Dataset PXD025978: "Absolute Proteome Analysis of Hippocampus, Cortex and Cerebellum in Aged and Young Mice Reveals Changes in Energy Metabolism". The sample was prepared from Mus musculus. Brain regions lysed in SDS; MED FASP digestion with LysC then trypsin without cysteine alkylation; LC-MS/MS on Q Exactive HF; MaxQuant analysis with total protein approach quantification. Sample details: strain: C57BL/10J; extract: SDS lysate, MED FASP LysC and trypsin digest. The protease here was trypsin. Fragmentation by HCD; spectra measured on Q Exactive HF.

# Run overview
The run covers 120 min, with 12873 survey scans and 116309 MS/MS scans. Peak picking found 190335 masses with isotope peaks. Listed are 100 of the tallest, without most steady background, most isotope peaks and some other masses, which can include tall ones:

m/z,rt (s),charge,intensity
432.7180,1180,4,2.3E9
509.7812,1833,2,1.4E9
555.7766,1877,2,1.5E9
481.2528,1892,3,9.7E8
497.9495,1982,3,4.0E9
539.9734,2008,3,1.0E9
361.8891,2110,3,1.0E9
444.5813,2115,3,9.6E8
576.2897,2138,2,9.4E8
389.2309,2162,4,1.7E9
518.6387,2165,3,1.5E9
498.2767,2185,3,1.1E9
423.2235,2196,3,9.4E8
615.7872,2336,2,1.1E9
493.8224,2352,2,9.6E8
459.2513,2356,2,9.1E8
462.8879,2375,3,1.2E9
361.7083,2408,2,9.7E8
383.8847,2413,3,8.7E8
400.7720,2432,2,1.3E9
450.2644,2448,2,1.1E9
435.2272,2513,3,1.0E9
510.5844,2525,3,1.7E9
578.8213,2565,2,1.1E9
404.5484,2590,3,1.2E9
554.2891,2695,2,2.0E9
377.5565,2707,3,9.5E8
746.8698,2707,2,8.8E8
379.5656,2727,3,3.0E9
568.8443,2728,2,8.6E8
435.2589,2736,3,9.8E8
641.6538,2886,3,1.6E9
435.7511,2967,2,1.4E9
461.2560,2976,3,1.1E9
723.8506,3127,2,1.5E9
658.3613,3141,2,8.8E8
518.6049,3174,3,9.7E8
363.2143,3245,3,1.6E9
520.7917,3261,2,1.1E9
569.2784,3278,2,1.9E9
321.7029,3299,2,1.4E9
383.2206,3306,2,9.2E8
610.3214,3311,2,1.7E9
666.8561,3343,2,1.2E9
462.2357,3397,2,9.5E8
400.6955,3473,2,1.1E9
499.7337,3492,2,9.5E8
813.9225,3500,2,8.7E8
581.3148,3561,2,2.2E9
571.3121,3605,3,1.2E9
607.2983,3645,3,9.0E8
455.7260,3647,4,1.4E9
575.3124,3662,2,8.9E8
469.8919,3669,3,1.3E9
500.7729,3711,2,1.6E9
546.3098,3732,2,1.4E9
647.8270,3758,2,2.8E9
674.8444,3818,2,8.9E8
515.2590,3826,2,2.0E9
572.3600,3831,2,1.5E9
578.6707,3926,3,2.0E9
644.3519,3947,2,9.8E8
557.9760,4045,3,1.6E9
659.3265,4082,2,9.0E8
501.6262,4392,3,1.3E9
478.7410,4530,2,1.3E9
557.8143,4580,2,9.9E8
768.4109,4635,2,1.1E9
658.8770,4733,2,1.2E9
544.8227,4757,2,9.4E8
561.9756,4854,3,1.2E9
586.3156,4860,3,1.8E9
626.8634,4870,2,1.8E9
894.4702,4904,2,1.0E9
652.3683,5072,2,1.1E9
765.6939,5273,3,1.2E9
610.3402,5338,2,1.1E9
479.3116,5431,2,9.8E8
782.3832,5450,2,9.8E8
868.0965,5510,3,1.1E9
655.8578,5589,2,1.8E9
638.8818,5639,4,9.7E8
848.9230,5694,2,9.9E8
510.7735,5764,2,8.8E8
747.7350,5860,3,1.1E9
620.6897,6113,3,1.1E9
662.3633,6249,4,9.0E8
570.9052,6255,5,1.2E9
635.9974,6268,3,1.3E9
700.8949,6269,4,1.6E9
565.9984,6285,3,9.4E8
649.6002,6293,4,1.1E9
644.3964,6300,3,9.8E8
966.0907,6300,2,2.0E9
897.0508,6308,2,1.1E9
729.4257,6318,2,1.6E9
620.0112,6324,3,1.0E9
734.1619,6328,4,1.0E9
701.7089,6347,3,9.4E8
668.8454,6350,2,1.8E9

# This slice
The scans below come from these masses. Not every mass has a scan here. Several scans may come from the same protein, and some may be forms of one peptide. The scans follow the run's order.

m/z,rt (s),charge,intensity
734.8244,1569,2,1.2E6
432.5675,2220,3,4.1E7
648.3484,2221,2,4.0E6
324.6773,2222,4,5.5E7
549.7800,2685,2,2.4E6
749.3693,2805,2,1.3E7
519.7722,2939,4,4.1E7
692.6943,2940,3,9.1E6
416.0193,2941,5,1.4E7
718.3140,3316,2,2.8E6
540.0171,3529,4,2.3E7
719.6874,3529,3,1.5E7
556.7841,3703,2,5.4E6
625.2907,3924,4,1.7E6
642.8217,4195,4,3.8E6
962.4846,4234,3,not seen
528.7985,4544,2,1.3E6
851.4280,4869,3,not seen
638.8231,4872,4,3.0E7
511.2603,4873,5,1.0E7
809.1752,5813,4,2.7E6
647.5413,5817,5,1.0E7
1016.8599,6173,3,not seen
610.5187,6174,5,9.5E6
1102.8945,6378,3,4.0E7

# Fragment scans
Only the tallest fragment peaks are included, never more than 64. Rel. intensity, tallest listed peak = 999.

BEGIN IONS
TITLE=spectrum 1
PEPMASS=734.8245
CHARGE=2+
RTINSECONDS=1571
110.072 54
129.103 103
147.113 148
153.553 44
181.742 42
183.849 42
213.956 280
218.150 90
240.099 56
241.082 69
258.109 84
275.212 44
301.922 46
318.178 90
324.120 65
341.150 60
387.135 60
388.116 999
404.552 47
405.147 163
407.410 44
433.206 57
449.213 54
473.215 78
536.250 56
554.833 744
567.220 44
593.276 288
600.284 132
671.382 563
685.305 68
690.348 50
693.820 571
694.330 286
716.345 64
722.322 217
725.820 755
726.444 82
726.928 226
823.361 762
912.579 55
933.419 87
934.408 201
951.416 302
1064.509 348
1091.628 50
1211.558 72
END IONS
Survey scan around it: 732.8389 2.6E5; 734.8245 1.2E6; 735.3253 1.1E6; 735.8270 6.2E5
Ion assignments:
147.113,y1 +K
218.150,y2 +A
449.213,y4 +QC
536.250,y5 +S
593.276,y6 +G
722.322,y7 +E
823.361,y8 +T
951.416,y9 +Q
1064.509,y10 +L
1211.558,y11 +M[Oxidation]
258.109,b2 +QE
405.147,b3 +M[Oxidation]
129.103,y1-H2O
933.419,y9-H2O
934.408,y9-NH3
240.099,b2-H2O
241.082,b2-NH3
387.135,b3-H2O
388.116,b3-NH3
725.820,p-H2O++
Possible peptides:
#1 QEM[Oxidation]LQTEGSQCAK - 0.99
From: V-type proton ATPase subunit H (Atp6v1h, Q8BVE3)

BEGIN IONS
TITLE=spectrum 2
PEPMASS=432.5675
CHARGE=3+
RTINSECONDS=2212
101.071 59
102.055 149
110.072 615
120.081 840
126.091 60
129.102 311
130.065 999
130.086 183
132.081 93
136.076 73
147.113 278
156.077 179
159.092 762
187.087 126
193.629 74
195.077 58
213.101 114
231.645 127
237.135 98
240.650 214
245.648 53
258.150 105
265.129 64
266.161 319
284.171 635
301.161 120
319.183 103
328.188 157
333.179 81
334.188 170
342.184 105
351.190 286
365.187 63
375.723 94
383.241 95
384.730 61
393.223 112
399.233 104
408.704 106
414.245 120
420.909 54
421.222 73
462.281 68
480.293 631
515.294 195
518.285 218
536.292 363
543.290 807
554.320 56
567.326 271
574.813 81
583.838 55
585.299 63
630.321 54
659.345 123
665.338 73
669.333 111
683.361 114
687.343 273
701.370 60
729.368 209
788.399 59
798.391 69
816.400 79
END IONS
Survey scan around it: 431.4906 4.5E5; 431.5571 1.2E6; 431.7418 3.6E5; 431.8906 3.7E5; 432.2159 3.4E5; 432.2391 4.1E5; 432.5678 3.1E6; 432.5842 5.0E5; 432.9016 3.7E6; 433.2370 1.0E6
Ion assignments:
147.113,y1 +K
284.171,y2 +H
383.241,y3 +V
480.293,y4 +P
240.650,y4++
567.326,y5 +S
301.161,b3 +SGR
414.245,b4 +L
543.290,b5 +E
729.368,b6 +W
365.187,b6++
816.400,b7 +S
408.704,b7++
129.102,y1-H2O
130.086,y1-NH3
266.161,y2-H2O
462.281,y4-H2O
798.391,b7-H2O
515.294,a5
701.370,a6
237.135,int VH
334.188,int PVH
399.233,int RLE
421.222,int SPVH
102.055,immonium E
110.072,immonium H
159.092,immonium W
Possible peptides:
#1 SGRLEWSPVHK - 0.99
From: V-type proton ATPase subunit H (Atp6v1h, Q8BVE3)

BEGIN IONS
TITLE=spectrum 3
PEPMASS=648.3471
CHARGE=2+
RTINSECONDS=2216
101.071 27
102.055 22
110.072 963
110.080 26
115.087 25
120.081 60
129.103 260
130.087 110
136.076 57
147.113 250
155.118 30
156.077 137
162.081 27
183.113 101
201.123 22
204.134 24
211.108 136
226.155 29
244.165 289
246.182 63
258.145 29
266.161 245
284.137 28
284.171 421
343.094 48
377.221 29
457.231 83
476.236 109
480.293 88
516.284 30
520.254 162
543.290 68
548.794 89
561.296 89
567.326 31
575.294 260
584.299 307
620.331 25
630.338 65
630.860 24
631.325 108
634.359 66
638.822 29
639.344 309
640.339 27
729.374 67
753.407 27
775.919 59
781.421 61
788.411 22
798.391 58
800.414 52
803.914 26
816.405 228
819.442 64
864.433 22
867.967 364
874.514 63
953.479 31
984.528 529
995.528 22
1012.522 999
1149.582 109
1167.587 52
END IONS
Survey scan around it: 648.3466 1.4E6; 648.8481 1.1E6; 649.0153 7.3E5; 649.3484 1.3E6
The same neutral mass as scan 2, at another charge and at about the same time. Recurring here: that scan's b5, b6, b7, y1, y2, y4 and y5.
Ion assignments:
147.113,y1 +K
284.171,y2 +H
480.293,y4 +PV
567.326,y5 +S
753.407,y6 +W
995.528,y8 +LE
543.290,b5
729.374,b6 +W
816.405,b7 +S
457.231,b8++ +P
1012.522,b9 +V
1149.582,b10 +H
575.294,b10++
129.103,y1-H2O
130.087,y1-NH3
266.161,y2-H2O
864.433,y7-H2O
284.137,b3-NH3
798.391,b7-H2O
788.411,a7
984.528,a9
639.344,p-H2O++
102.055,immonium E
110.072,immonium H
Possible peptides:
#1 SGRLEWSPVHK - 0.99
From: V-type proton ATPase subunit H (Atp6v1h, Q8BVE3)

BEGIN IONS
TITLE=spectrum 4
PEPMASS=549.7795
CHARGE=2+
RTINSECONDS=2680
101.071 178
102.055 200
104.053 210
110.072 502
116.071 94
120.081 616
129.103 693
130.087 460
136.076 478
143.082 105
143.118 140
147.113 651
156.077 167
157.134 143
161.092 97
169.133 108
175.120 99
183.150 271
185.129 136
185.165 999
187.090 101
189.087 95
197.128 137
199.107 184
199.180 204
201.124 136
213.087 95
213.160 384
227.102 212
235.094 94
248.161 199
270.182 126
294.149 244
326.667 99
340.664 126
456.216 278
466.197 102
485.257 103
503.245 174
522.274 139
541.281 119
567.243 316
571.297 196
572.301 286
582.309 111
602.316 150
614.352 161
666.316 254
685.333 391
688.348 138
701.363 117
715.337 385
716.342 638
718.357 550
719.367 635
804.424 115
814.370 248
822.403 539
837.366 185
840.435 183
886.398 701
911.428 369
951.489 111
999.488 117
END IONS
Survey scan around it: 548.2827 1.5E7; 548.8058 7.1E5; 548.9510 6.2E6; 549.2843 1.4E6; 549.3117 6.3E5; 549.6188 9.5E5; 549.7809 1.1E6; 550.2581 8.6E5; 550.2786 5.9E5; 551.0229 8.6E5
Ion assignments:
147.113,y1 +K
294.149,y2 +M[Oxidation]
466.197,y4 +GD
567.243,y5 +T
666.316,y6 +V
886.398,y8 +GY
999.488,y9 +L
213.160,b2 +VL
270.182,b3 +G
129.103,y1-H2O
130.087,y1-NH3
503.245,y5-CH4SO
602.316,y6-CH4SO
822.403,y8-CH4SO
185.165,a2
104.053,immonium M
136.076,immonium Y
Possible peptides:
#1 VLGYVTGDM[Oxidation]K - 0.99
From: Urea transporter 1 (Slc14a1, Q8VHL0)

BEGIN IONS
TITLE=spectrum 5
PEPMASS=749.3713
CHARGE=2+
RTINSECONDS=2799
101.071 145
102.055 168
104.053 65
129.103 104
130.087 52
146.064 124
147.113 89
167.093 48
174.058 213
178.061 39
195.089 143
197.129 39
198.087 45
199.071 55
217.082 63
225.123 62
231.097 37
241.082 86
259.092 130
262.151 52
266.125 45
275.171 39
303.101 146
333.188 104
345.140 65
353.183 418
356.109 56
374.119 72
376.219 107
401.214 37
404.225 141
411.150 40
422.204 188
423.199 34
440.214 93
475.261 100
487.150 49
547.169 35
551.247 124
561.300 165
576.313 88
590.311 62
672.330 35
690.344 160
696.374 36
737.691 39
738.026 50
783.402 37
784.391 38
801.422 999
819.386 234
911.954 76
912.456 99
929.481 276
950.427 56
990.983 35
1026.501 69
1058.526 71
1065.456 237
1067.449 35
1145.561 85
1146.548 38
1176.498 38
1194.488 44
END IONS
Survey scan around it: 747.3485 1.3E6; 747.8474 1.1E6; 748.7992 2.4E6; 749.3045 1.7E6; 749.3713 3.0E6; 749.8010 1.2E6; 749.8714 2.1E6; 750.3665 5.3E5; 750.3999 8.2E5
Ion assignments:
262.151,y2 +RS
333.188,y3 +A
404.225,y4 +A
475.261,y5 +A
576.313,y6 +T
801.422,y8 +PQ
401.214,y8++
929.481,y9 +Q
1058.526,y10 +E
1145.561,y11 +S
225.123,b2 +[Gln->pyro-Glu]-QL
353.183,b3 +Q
440.214,b4 +S
783.402,y8-H2O
784.391,y8-NH3
912.456,y9-NH3
422.204,b4-H2O
551.247,b5-H2O
197.129,a2
199.071,int SE-H2O
217.082,int SE
345.140,int QSE
101.071,immonium Q
102.055,immonium E
Possible peptides:
#1 [Gln->pyro-Glu]-QLQSEQPQTAAARS - 0.99
From: V-type proton ATPase subunit H (Atp6v1h, Q8BVE3)

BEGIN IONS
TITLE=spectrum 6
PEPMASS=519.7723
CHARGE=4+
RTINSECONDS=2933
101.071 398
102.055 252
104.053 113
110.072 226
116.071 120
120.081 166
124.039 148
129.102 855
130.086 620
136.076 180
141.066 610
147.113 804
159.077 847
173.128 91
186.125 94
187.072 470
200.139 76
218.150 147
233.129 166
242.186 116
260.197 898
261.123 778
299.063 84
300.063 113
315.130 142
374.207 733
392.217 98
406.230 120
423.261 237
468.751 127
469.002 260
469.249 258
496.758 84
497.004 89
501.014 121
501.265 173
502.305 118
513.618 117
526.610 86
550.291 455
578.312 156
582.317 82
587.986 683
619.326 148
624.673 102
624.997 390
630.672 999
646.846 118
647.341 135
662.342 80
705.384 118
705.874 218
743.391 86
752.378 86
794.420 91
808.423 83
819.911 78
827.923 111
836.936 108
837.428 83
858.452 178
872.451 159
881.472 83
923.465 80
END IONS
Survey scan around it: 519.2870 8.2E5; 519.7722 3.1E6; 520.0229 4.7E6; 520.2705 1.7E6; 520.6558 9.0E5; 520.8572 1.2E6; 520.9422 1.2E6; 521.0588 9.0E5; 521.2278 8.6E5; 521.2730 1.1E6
Ion assignments:
147.113,y1 +K
218.150,y2 +A
406.230,y4 +TS
578.312,y10++
646.846,y11++ +H
526.610,y13+++ +RE
550.291,y14+++ +A
881.472,y15++ +I
587.986,y15+++
630.672,y16+++ +Q
187.072,b2 +GE
315.130,b3 +Q
129.102,y1-H2O
130.086,y1-NH3
200.139,y2-H2O
159.077,a2
101.071,immonium Q
102.055,immonium E
110.072,immonium H
120.081,immonium F
Possible peptides:
#1 GEQIAREHGIRFFETSAK - 0.99
From: Ras-related protein Rab-10 (Rab10, P61027)

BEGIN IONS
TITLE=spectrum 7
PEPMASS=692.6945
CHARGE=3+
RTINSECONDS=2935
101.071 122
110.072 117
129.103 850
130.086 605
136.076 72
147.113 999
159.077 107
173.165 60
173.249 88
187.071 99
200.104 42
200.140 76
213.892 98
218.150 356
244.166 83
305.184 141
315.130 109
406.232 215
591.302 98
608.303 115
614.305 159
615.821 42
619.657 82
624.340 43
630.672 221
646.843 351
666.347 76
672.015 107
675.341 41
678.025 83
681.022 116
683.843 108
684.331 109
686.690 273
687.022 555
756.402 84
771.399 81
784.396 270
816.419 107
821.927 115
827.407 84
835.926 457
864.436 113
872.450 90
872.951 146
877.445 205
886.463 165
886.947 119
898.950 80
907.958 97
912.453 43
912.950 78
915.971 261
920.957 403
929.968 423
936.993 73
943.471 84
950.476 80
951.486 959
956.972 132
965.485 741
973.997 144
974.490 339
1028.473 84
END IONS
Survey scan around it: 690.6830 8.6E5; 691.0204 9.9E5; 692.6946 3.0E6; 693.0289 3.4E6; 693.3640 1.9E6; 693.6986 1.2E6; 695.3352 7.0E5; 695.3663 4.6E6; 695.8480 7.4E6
The same neutral mass as scan 6, in a different charge state and at about the same time. Recurring here: that scan's b2, b3, y1, y2, y4, y11++ and y16+++.
Ion assignments:
147.113,y1 +K
218.150,y2 +A
305.184,y3 +S
406.232,y4 +T
646.843,y11++
630.672,y16+++
187.071,b2 +GE
315.130,b3 +Q
784.396,b7
624.340,b11++
771.399,b13++ +FF
835.926,b14++ +E
886.463,b15++ +T
929.968,b16++ +S
965.485,b17++ +A
129.103,y1-H2O
130.086,y1-NH3
200.140,y2-H2O
816.419,y14-NH3++
872.951,y15-NH3++
936.993,y16-NH3++
615.821,b11-NH3++
827.407,b14-NH3++
877.445,b15-H2O++
920.957,b16-H2O++
956.972,b17-NH3++
159.077,a2
756.402,a7
686.690,p-H2O+++
687.022,p-NH3+++
101.071,immonium Q
110.072,immonium H
Possible peptides:
#1 GEQIAREHGIRFFETSAK - 0.99
From: Ras-related protein Rab-10 (Rab10, P61027)

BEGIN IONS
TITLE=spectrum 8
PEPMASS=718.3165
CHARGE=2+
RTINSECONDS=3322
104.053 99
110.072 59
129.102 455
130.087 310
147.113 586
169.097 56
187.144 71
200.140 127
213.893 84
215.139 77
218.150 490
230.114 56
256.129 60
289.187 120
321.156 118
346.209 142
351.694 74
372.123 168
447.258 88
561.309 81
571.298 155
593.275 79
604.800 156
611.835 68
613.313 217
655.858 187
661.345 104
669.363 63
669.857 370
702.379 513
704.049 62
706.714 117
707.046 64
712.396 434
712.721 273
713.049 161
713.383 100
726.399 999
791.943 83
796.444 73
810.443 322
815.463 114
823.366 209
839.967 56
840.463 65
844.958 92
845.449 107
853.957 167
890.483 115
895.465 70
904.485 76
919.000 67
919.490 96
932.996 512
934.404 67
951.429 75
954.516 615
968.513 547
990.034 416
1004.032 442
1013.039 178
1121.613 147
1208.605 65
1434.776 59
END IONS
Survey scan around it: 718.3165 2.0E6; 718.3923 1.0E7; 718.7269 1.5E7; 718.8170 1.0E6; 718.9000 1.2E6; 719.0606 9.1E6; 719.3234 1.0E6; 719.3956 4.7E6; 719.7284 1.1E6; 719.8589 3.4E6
Compared with scan 1, the neutral mass is about 33.02 Da lighter. Shared peaks include scan 1's y1, y2, y6, y8 and y9. Shifted by that mass: scan 1's b3 to 372.123.
Ion assignments:
147.113,y1 +K
218.150,y2 +A
321.156,y3 +C
593.275,y6 +GSQ
823.366,y8 +TE
951.429,y9 +Q
372.123,b3 +[Gln->pyro-Glu]-QEM
129.102,y1-H2O
130.087,y1-NH3
200.140,y2-H2O
934.404,y9-NH3
104.053,immonium M
Possible peptides:
#1 [Gln->pyro-Glu]-QEMLQTEGSQCAK - 0.99
From: V-type proton ATPase subunit H (Atp6v1h, Q8BVE3)
Another precursor seems to contribute: LWRDGRGAAQNIIPASTGAAK/3 at m/z 718.39, with y3 289.187, y4 346.209, y5 447.258, b4 571.298, y8 702.379, y9 815.463

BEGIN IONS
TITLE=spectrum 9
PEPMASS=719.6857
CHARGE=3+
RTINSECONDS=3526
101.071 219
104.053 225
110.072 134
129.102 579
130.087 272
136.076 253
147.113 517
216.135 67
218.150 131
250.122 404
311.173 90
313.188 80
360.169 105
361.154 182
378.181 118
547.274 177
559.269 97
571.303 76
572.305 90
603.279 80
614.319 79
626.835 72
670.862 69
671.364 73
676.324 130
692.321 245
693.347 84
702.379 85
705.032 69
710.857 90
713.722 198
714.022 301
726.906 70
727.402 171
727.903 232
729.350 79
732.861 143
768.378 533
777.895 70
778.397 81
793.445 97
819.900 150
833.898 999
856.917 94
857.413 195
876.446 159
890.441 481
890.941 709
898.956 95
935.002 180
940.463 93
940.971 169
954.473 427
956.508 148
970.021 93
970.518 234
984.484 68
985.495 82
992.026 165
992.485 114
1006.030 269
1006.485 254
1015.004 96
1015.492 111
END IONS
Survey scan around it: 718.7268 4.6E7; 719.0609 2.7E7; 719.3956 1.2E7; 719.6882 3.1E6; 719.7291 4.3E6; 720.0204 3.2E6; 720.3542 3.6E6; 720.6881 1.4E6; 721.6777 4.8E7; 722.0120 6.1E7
Ion assignments:
147.113,y1 +K
250.122,y2 +C
378.181,y3 +Q
693.347,y6 +AMI
777.895,y13++
603.279,b5
559.269,b9++
676.324,b11++ +YA
732.861,b12++ +L
768.378,b13++ +A
833.898,b14++ +M
890.441,b15++ +I
954.473,b16++ +Q
129.102,y1-H2O
130.087,y1-NH3
360.169,y3-H2O
361.154,y3-NH3
714.022,p-NH3+++
101.071,immonium Q
104.053,immonium M
136.076,immonium Y
778.397,y13++ isotope
890.941,b15++ isotope
Possible peptides:
#1 STERETRQEYALAMIQCK - 0.99
From: V-type proton ATPase subunit H (Atp6v1h, Q8BVE3)

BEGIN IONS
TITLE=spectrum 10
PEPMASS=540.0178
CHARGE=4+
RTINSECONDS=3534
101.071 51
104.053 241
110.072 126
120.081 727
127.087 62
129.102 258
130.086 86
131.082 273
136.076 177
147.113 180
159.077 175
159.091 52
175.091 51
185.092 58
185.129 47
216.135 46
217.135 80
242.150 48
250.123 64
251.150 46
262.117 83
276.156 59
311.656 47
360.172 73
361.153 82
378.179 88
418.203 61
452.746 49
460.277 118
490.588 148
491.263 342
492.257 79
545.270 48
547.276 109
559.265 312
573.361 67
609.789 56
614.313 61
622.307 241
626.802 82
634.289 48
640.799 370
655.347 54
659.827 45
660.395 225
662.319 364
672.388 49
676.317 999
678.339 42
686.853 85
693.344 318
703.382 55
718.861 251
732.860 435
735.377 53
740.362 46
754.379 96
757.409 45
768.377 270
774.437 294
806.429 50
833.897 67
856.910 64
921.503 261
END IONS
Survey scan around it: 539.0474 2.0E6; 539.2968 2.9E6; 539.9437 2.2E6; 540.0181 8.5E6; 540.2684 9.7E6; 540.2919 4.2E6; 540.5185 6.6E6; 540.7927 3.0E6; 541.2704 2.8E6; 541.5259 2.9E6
Same neutral mass as scan 9, in a different charge state and at about the same time. Shared peaks include scan 9's b11++, b12++, b13++, b14++, y1, y2, y3 and y6.
Ion assignments:
147.113,y1 +K
250.123,y2 +C
378.179,y3 +Q
491.263,y4 +I
622.307,y5 +M
311.656,y5++
693.344,y6 +A
806.429,y7 +L
559.265,b9++
640.799,b10++ +Y
676.317,b11++ +A
732.860,b12++ +L
768.377,b13++ +A
833.897,b14++ +M
129.102,y1-H2O
130.086,y1-NH3
360.172,y3-H2O
361.153,y3-NH3
718.861,y12-NH3++
185.129,int AL
242.150,int IQ
101.071,immonium Q
104.053,immonium M
136.076,immonium Y
Possible peptides:
#1 STERETRQEYALAMIQCK - 0.99
From: V-type proton ATPase subunit H (Atp6v1h, Q8BVE3)
Another precursor seems to contribute: SAFNSIAIEK/2 at m/z 540.29, with b2 159.077, y2 276.156, y4 460.277, y5 573.361, y6 660.395, y7 774.437, y8 921.503

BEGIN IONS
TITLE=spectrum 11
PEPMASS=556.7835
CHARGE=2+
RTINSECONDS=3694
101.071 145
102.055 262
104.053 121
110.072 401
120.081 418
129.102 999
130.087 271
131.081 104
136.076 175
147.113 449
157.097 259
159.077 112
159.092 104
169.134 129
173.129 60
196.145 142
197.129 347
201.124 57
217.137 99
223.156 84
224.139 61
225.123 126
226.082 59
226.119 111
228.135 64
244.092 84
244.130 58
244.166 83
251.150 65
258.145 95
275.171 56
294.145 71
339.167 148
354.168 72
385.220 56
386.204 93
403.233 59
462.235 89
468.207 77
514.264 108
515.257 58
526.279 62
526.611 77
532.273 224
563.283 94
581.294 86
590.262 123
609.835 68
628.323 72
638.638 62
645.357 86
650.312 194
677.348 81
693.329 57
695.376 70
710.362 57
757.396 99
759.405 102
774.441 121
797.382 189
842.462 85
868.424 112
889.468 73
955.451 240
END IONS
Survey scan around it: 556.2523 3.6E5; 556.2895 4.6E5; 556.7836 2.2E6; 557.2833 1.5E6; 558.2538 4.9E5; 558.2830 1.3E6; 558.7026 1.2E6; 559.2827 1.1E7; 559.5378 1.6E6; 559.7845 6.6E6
Ion assignments:
147.113,y1 +K
275.171,y2 +Q
403.233,y3 +Q
532.273,y4 +E
645.357,y5 +L
759.405,y6 +N
225.123,b2 +[Gln->pyro-Glu]-QL
354.168,b3 +E
468.207,b4 +N
581.294,b5 +L
129.102,y1-H2O
130.087,y1-NH3
258.145,y2-NH3
385.220,y3-H2O
386.204,y3-NH3
514.264,y4-H2O
563.283,b5-H2O
197.129,a2
101.071,immonium Q
102.055,immonium E
Possible peptides:
#1 [Gln->pyro-Glu]-QLENLEQQK - 0.99
From: V-type proton ATPase subunit H (Atp6v1h, Q8BVE3)

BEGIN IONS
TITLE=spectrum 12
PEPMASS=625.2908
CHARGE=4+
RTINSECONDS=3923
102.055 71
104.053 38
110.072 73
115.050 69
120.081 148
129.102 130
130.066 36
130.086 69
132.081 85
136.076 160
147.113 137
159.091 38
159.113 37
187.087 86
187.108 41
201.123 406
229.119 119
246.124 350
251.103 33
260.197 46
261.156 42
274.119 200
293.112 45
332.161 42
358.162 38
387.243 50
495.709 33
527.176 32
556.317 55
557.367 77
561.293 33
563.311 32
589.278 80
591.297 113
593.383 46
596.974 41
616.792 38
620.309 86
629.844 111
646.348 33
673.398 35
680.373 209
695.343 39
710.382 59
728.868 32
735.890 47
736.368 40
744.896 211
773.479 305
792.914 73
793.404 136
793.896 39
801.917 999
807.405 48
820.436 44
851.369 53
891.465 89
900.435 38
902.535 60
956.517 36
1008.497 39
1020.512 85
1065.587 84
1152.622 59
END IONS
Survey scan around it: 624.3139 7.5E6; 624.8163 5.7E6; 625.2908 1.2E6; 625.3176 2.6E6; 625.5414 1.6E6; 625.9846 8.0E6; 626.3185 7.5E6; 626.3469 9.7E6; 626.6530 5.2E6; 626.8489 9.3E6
Ion assignments:
147.113,y1 +K
261.156,y2 +N
1008.497,y8
561.293,y9++ +L
695.343,y11++ +MH
589.278,b5
851.369,b7 +FD
129.102,y1-H2O
130.086,y1-NH3
102.055,immonium E
104.053,immonium M
110.072,immonium H
120.081,immonium F
136.076,immonium Y
Possible peptides:
#1 MRETAFDEEMHLPRAYMENK - 0.90
From: G-protein coupled receptor family C group 5 member B (Gprc5b, Q923Z0)

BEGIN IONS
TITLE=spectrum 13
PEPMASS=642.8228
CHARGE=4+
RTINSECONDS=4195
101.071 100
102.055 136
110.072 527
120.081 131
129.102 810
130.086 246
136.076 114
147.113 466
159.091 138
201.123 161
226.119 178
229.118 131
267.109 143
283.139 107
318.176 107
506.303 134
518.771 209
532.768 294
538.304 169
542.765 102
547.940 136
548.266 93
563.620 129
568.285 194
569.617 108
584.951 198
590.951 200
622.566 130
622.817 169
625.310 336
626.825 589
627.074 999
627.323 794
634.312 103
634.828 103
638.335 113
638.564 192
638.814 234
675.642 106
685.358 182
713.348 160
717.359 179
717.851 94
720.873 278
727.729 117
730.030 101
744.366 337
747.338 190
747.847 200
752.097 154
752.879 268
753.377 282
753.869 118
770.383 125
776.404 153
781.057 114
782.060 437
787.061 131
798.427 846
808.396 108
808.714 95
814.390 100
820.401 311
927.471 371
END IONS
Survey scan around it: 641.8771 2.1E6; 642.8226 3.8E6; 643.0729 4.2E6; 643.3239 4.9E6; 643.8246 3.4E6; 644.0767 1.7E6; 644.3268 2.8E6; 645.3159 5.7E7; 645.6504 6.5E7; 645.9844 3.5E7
Ion assignments:
147.113,y1 +K
318.176,y3 +GN
538.304,y9++
717.359,y12++ +NED
752.879,y13++ +A
547.940,y14+++ +H
590.951,y15+++ +E
798.427,b6
927.471,b7 +E
532.768,b8++ +H
568.285,b9++ +A
625.310,b10++ +N
747.338,b12++ +ED
675.642,b16+++
713.348,b17+++ +L
129.102,y1-H2O
130.086,y1-NH3
506.303,y9-CH4SO++
685.358,y12-CH4SO++
720.873,y13-CH4SO++
744.366,y13-NH3++
626.825,p-CH4SO++++
638.564,p-NH3++++
102.055,immonium E
110.072,immonium H
159.091,immonium W
627.074,p-CH4SO++++ isotope
627.323,p-CH4SO++++ 2nd isotope
638.814,p-NH3++++ isotope
753.377,y13++ isotope
Possible peptides:
#1 WLRNIDEHANEDVERM[Oxidation]LLGNK - 0.99
From: Ras-related protein Rab-10 (Rab10, P61027)

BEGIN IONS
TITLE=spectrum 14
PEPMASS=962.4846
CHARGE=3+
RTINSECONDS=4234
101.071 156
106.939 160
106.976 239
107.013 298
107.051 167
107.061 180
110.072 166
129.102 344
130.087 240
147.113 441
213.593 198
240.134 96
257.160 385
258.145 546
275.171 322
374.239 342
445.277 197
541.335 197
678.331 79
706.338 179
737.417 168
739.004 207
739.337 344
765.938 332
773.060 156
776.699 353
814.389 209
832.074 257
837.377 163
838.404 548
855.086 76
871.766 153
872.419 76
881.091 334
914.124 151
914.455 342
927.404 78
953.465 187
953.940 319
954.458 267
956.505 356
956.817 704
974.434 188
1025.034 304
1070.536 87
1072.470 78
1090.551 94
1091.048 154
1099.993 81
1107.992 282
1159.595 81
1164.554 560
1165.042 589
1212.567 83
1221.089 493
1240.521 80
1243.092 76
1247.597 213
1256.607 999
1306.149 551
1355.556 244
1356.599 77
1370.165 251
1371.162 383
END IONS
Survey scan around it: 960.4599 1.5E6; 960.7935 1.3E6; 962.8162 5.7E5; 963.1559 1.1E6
Ion assignments:
147.113,y1 +K
275.171,y2 +Q
374.239,y3 +V
445.277,y4 +A
765.938,y13++
956.505,y16++ +HED
1025.034,y17++ +H
1090.551,y18++ +M
706.338,b6
837.377,b7 +M
974.434,b8 +H
1240.521,b10 +HE
1355.556,b11 +D
1072.470,b17++
1107.992,b18++ +A
1164.554,b19++ +L
1221.089,b20++ +L
1256.607,b21++ +A
1306.149,b22++ +V
1370.165,b23++ +Q
129.102,y1-H2O
130.087,y1-NH3
257.160,y2-H2O
258.145,y2-NH3
541.335,y5-NH3
1212.567,b20-NH3++
1247.597,b21-H2O++
956.817,p-NH3+++
101.071,immonium Q
110.072,immonium H
1091.048,y18++ isotope
Possible peptides:
#1 [Gln->pyro-Glu]-QLVMNHMHHEDQQVRYNALLAVQK - 0.99
From: V-type proton ATPase subunit H (Atp6v1h, Q8BVE3)

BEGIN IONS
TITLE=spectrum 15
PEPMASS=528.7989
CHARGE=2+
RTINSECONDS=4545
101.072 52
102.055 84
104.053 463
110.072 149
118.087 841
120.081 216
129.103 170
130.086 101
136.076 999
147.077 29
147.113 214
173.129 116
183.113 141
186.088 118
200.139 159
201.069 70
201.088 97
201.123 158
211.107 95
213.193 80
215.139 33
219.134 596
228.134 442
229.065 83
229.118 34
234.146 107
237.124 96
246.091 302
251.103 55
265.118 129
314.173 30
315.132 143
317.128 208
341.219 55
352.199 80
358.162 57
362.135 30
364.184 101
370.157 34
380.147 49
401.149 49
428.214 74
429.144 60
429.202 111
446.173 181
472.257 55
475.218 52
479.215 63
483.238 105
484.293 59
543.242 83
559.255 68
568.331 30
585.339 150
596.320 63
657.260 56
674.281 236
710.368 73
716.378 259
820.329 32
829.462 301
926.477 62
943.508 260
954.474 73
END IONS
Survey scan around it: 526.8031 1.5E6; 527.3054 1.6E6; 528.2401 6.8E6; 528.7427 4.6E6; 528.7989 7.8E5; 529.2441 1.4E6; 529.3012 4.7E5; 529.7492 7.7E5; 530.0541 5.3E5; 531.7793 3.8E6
Ion assignments:
147.113,y1 +K
234.146,y2 +S
484.293,y4 +HI
585.339,y5 +T
716.378,y6 +M
829.462,y7 +L
943.508,y8 +N
228.134,b2 +IN
341.219,b3 +L
472.257,b4 +M
710.368,b6 +TH
129.103,y1-H2O
130.086,y1-NH3
926.477,y8-NH3
211.107,b2-NH3
200.139,a2
352.199,int THI
370.157,int MTH
483.238,int LMTH
104.053,immonium M
110.072,immonium H
Possible peptides:
#1 INLMTHISK - 0.99
From: V-type proton ATPase subunit H (Atp6v1h, Q8BVE3)

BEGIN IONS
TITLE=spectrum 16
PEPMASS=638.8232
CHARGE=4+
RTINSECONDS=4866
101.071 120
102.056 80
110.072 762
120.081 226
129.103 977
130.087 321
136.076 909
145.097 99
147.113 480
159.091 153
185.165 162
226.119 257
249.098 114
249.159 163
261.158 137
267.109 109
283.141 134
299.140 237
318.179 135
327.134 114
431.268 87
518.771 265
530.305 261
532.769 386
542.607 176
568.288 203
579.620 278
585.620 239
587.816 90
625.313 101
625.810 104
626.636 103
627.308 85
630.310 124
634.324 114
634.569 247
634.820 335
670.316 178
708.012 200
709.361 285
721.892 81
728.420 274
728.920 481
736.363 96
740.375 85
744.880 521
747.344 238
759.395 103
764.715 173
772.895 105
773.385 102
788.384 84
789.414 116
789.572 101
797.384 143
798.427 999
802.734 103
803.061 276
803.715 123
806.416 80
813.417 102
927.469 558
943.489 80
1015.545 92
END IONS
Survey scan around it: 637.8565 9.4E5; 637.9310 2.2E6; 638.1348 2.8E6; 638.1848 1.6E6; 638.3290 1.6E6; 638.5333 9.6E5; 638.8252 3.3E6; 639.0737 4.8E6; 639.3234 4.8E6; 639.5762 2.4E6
Against scan 13, the neutral mass is about 16.00 Da lighter. Shared peaks include scan 13's b6, b7, b8++, b9++, b10++, b12++, y1 and y3. Shifted by that mass, divided by the ion's charge: that scan's b16+++ to 670.316, b17+++ to 708.012, y9++ to 530.305, y12++ to 709.361, y13++ to 744.880.
Ion assignments:
147.113,y1 +K
261.158,y2 +N
318.179,y3 +G
431.268,y4 +L
530.305,y9++
587.816,y10++ +D
709.361,y12++ +NE
744.880,y13++ +A
813.417,y14++ +H
542.607,y14+++
585.620,y15+++ +E
789.414,y20+++
798.427,b6
927.469,b7 +E
532.769,b8++ +H
568.288,b9++ +A
625.313,b10++ +N
747.344,b12++ +ED
626.636,b15+++ +VER
670.316,b16+++ +M
708.012,b17+++ +L
764.715,b19+++ +LG
802.734,b20+++ +N
129.103,y1-H2O
130.087,y1-NH3
736.363,y13-NH3++
634.324,p-H2O++++
634.569,p-NH3++++
249.098,int EH-H2O
267.109,int EH
102.056,immonium E
110.072,immonium H
159.091,immonium W
625.810,b10++ isotope
634.820,p-NH3++++ isotope
803.061,b20+++ isotope
Possible peptides:
#1 WLRNIDEHANEDVERMLLGNK - 0.99
From: Ras-related protein Rab-10 (Rab10, P61027)

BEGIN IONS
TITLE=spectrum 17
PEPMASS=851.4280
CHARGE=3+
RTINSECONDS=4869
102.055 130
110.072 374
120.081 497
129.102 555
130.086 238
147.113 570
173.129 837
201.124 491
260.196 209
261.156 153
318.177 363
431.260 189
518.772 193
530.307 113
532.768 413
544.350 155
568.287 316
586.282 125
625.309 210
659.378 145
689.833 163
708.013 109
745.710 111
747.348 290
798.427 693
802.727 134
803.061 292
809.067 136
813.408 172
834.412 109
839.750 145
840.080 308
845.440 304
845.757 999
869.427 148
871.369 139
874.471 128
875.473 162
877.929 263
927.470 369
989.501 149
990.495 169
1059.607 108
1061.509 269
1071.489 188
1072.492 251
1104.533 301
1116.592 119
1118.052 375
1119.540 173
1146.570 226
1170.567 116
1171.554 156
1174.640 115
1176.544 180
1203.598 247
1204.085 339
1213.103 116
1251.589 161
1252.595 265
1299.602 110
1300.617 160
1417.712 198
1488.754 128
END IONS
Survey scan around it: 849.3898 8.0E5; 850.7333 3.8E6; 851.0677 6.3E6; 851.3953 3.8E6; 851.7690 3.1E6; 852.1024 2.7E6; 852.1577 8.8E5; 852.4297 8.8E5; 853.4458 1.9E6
The same neutral mass as scan 16, at another charge and at about the same time. Recurring here: scan 16's b10++, b12++, y1, y2, y3, y4, y9++ and y14++.
Ion assignments:
147.113,y1 +K
261.156,y2 +N
318.177,y3 +G
431.260,y4 +L
544.350,y5 +L
1059.607,y9
530.307,y9++
1174.640,y10 +D
1417.712,y12 +NE
1488.754,y13 +A
813.408,y14++ +H
877.929,y15++ +E
798.427,b6
927.470,b7 +E
532.768,b8++ +H
568.287,b9++ +A
625.309,b10++ +N
689.833,b11++ +E
747.348,b12++ +D
1061.509,b17++
1118.052,b18++ +L
1146.570,b19++ +G
1203.598,b20++ +N
129.102,y1-H2O
130.086,y1-NH3
869.427,y15-NH3++
845.757,p-NH3+++
102.055,immonium E
110.072,immonium H
Possible peptides:
#1 WLRNIDEHANEDVERMLLGNK - 0.99
From: Ras-related protein Rab-10 (Rab10, P61027)

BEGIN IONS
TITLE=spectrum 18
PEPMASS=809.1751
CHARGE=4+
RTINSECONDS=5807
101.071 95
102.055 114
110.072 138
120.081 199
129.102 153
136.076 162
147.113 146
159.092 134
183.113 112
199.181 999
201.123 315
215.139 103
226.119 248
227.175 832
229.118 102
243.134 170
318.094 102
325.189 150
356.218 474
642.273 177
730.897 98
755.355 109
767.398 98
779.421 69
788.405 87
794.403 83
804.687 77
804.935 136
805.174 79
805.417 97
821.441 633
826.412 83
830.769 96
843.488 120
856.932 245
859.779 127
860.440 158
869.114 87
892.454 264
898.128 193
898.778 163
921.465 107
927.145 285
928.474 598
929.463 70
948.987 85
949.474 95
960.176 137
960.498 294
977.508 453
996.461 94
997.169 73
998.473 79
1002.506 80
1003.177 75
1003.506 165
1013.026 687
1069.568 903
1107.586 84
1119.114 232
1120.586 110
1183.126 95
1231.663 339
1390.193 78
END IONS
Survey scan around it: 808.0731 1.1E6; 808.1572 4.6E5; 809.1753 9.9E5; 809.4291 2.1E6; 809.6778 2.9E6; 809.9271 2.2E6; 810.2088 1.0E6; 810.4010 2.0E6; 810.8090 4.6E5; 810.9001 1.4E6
Ion assignments:
147.113,y1 +K
730.897,y12++
788.405,y13++ +D
856.932,y14++ +H
892.454,y15++ +A
977.508,y17++ +VA
1013.026,y18++ +A
1069.568,y19++ +L
1119.114,y20++ +V
1183.126,y21++ +Q
1231.663,y22++ +P
821.441,y22+++
859.779,y23+++ +D
898.128,y24+++ +D
1390.193,y25++ +S
927.145,y25+++
960.176,y26+++ +V
1003.177,y27+++ +E
227.175,b2 +LL
356.218,b3 +E
826.412,b23+++
129.102,y1-H2O
928.474,b18-NH3++
199.181,a2
201.123,int EV-CO
215.139,int LE-CO
226.119,int PQ
229.118,int EV
243.134,int LE
318.094,int SDD
325.189,int PQV
101.071,immonium Q
102.055,immonium E
110.072,immonium H
136.076,immonium Y
1003.506,y27+++ isotope
Possible peptides:
#1 LLEVSDDPQVLAVAAHDVGEYVRHYPRGK - 0.99
From: V-type proton ATPase subunit H (Atp6v1h, Q8BVE3)

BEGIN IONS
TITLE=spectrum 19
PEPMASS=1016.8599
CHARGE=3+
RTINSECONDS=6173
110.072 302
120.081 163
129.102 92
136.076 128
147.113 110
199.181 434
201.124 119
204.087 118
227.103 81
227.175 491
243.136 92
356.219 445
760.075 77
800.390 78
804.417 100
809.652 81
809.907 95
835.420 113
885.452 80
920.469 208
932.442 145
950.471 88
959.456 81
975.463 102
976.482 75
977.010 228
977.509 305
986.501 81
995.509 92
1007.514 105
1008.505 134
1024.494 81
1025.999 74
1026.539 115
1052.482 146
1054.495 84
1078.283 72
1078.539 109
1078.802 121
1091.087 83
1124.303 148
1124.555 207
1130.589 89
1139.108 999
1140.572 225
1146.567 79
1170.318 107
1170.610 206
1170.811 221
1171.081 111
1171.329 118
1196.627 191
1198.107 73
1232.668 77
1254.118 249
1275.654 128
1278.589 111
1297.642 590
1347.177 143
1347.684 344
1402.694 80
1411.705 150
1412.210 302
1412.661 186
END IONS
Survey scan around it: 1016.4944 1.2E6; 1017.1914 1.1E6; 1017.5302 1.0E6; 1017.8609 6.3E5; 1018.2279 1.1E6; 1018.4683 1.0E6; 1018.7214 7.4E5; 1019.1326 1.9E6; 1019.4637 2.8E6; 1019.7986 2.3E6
Compared with scan 18, the neutral mass is about 185.11 Da lighter. Recurring here: scan 18's b2 and b3. Shifted by that mass, divided by the ion's charge: scan 18's y18++ to 920.469 (y16++ here), y19++ to 977.010 (y17++ here), y20++ to 1026.539 (y18++ here), y22++ to 1139.108 (y20++ here), y25++ to 1297.642 (y23++ here).
Ion assignments:
1275.654,y10
835.420,y14++
920.469,y16++ +AV
977.010,y17++ +L
1026.539,y18++ +V
1139.108,y20++ +PQ
1196.627,y21++ +D
1254.118,y22++ +D
1297.642,y23++ +S
1347.177,y24++ +V
1411.705,y25++ +E
227.175,b2 +LL
356.219,b3 +E
1130.589,y20-NH3++
1402.694,y25-H2O++
1078.539,b10-H2O
199.181,a2
243.136,int LE
110.072,immonium H
136.076,immonium Y
977.509,y17++ isotope
1347.684,y24++ isotope
1412.210,y25++ isotope
Possible peptides:
#1 LLEVSDDPQVLAVAAHDVGEYVRHYPR - 0.90
From: V-type proton ATPase subunit H (Atp6v1h, Q8BVE3)

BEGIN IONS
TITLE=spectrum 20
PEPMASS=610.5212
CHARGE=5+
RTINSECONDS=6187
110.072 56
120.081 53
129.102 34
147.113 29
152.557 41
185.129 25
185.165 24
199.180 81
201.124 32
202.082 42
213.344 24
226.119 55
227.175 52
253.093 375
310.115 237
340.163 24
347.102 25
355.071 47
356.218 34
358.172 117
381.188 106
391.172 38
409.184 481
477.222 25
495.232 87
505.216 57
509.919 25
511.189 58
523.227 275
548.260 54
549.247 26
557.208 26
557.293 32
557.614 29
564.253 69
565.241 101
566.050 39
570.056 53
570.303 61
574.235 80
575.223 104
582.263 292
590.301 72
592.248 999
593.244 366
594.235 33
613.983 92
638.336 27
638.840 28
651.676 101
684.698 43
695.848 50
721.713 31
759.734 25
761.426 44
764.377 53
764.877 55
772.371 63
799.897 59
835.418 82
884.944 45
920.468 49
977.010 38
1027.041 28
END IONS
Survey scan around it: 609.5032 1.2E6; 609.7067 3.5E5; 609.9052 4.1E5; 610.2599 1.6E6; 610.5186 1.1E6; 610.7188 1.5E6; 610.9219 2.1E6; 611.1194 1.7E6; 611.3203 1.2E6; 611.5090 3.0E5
Same neutral mass as scan 19, at another charge and at about the same time. Shared peaks include that scan's b2, b3, y14++, y16++ and y17++.
Ion assignments:
638.336,y10++
695.848,y11++ +D
764.377,y12++ +H
509.919,y12+++
799.897,y13++ +A
835.418,y14++ +A
884.944,y15++ +V
590.301,y15+++
920.468,y16++ +A
613.983,y16+++
977.010,y17++ +L
651.676,y17+++
684.698,y18+++ +V
759.734,y20+++ +PQ
227.175,b2 +LL
356.218,b3 +E
772.371,b7
199.180,a2
110.072,immonium H
638.840,y10++ isotope
764.877,y12++ isotope
Possible peptides:
#1 LLEVSDDPQVLAVAAHDVGEYVRHYPR - 0.90
From: V-type proton ATPase subunit H (Atp6v1h, Q8BVE3)

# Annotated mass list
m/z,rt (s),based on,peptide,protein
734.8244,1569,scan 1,QEM[Oxidation]LQTEGSQCAK,Atp6v1h
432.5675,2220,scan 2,SGRLEWSPVHK,Atp6v1h
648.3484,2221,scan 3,SGRLEWSPVHK,Atp6v1h
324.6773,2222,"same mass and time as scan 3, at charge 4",SGRLEWSPVHK,Atp6v1h
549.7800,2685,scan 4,VLGYVTGDM[Oxidation]K,Slc14a1
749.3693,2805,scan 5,[Gln->pyro-Glu]-QLQSEQPQTAAARS,Atp6v1h
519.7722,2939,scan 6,GEQIAREHGIRFFETSAK,Rab10
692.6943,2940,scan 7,GEQIAREHGIRFFETSAK,Rab10
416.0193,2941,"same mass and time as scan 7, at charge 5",GEQIAREHGIRFFETSAK,Rab10
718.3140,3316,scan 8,[Gln->pyro-Glu]-QEMLQTEGSQCAK,Atp6v1h
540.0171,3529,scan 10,STERETRQEYALAMIQCK,Atp6v1h
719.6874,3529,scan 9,STERETRQEYALAMIQCK,Atp6v1h
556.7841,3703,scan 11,[Gln->pyro-Glu]-QLENLEQQK,Atp6v1h
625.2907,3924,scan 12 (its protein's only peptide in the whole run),MRETAFDEEMHLPRAYMENK,Gprc5b (rests on one peptide)
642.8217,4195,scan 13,WLRNIDEHANEDVERM[Oxidation]LLGNK,Rab10
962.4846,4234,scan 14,[Gln->pyro-Glu]-QLVMNHMHHEDQQVRYNALLAVQK,Atp6v1h
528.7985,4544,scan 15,INLMTHISK,Atp6v1h
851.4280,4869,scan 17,WLRNIDEHANEDVERMLLGNK,Rab10
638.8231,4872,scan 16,WLRNIDEHANEDVERMLLGNK,Rab10
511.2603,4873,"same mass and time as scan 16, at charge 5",WLRNIDEHANEDVERMLLGNK,Rab10
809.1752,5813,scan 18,LLEVSDDPQVLAVAAHDVGEYVRHYPRGK,Atp6v1h
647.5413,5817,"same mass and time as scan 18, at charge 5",LLEVSDDPQVLAVAAHDVGEYVRHYPRGK,Atp6v1h
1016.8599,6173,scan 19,LLEVSDDPQVLAVAAHDVGEYVRHYPR,Atp6v1h
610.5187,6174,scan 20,LLEVSDDPQVLAVAAHDVGEYVRHYPR,Atp6v1h
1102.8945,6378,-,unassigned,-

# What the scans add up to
- Scans 1, 2, 3, 5, 8, 9, 10, 11, 14, 15, 18, 19 and 20: 9 peptides of V-type proton ATPase subunit H (Atp6v1h, Q8BVE3). These scans cover residues 63-75, 78-86, 296-313, 317-325, 361-371, 397-425, 435-458 and 470-483 of its 483 residues.
- Scans 6, 7, 13, 16 and 17: 2 peptides of Ras-related protein Rab-10 (Rab10, P61027). These scans cover residues 103-123 and 137-154 of its 200 residues.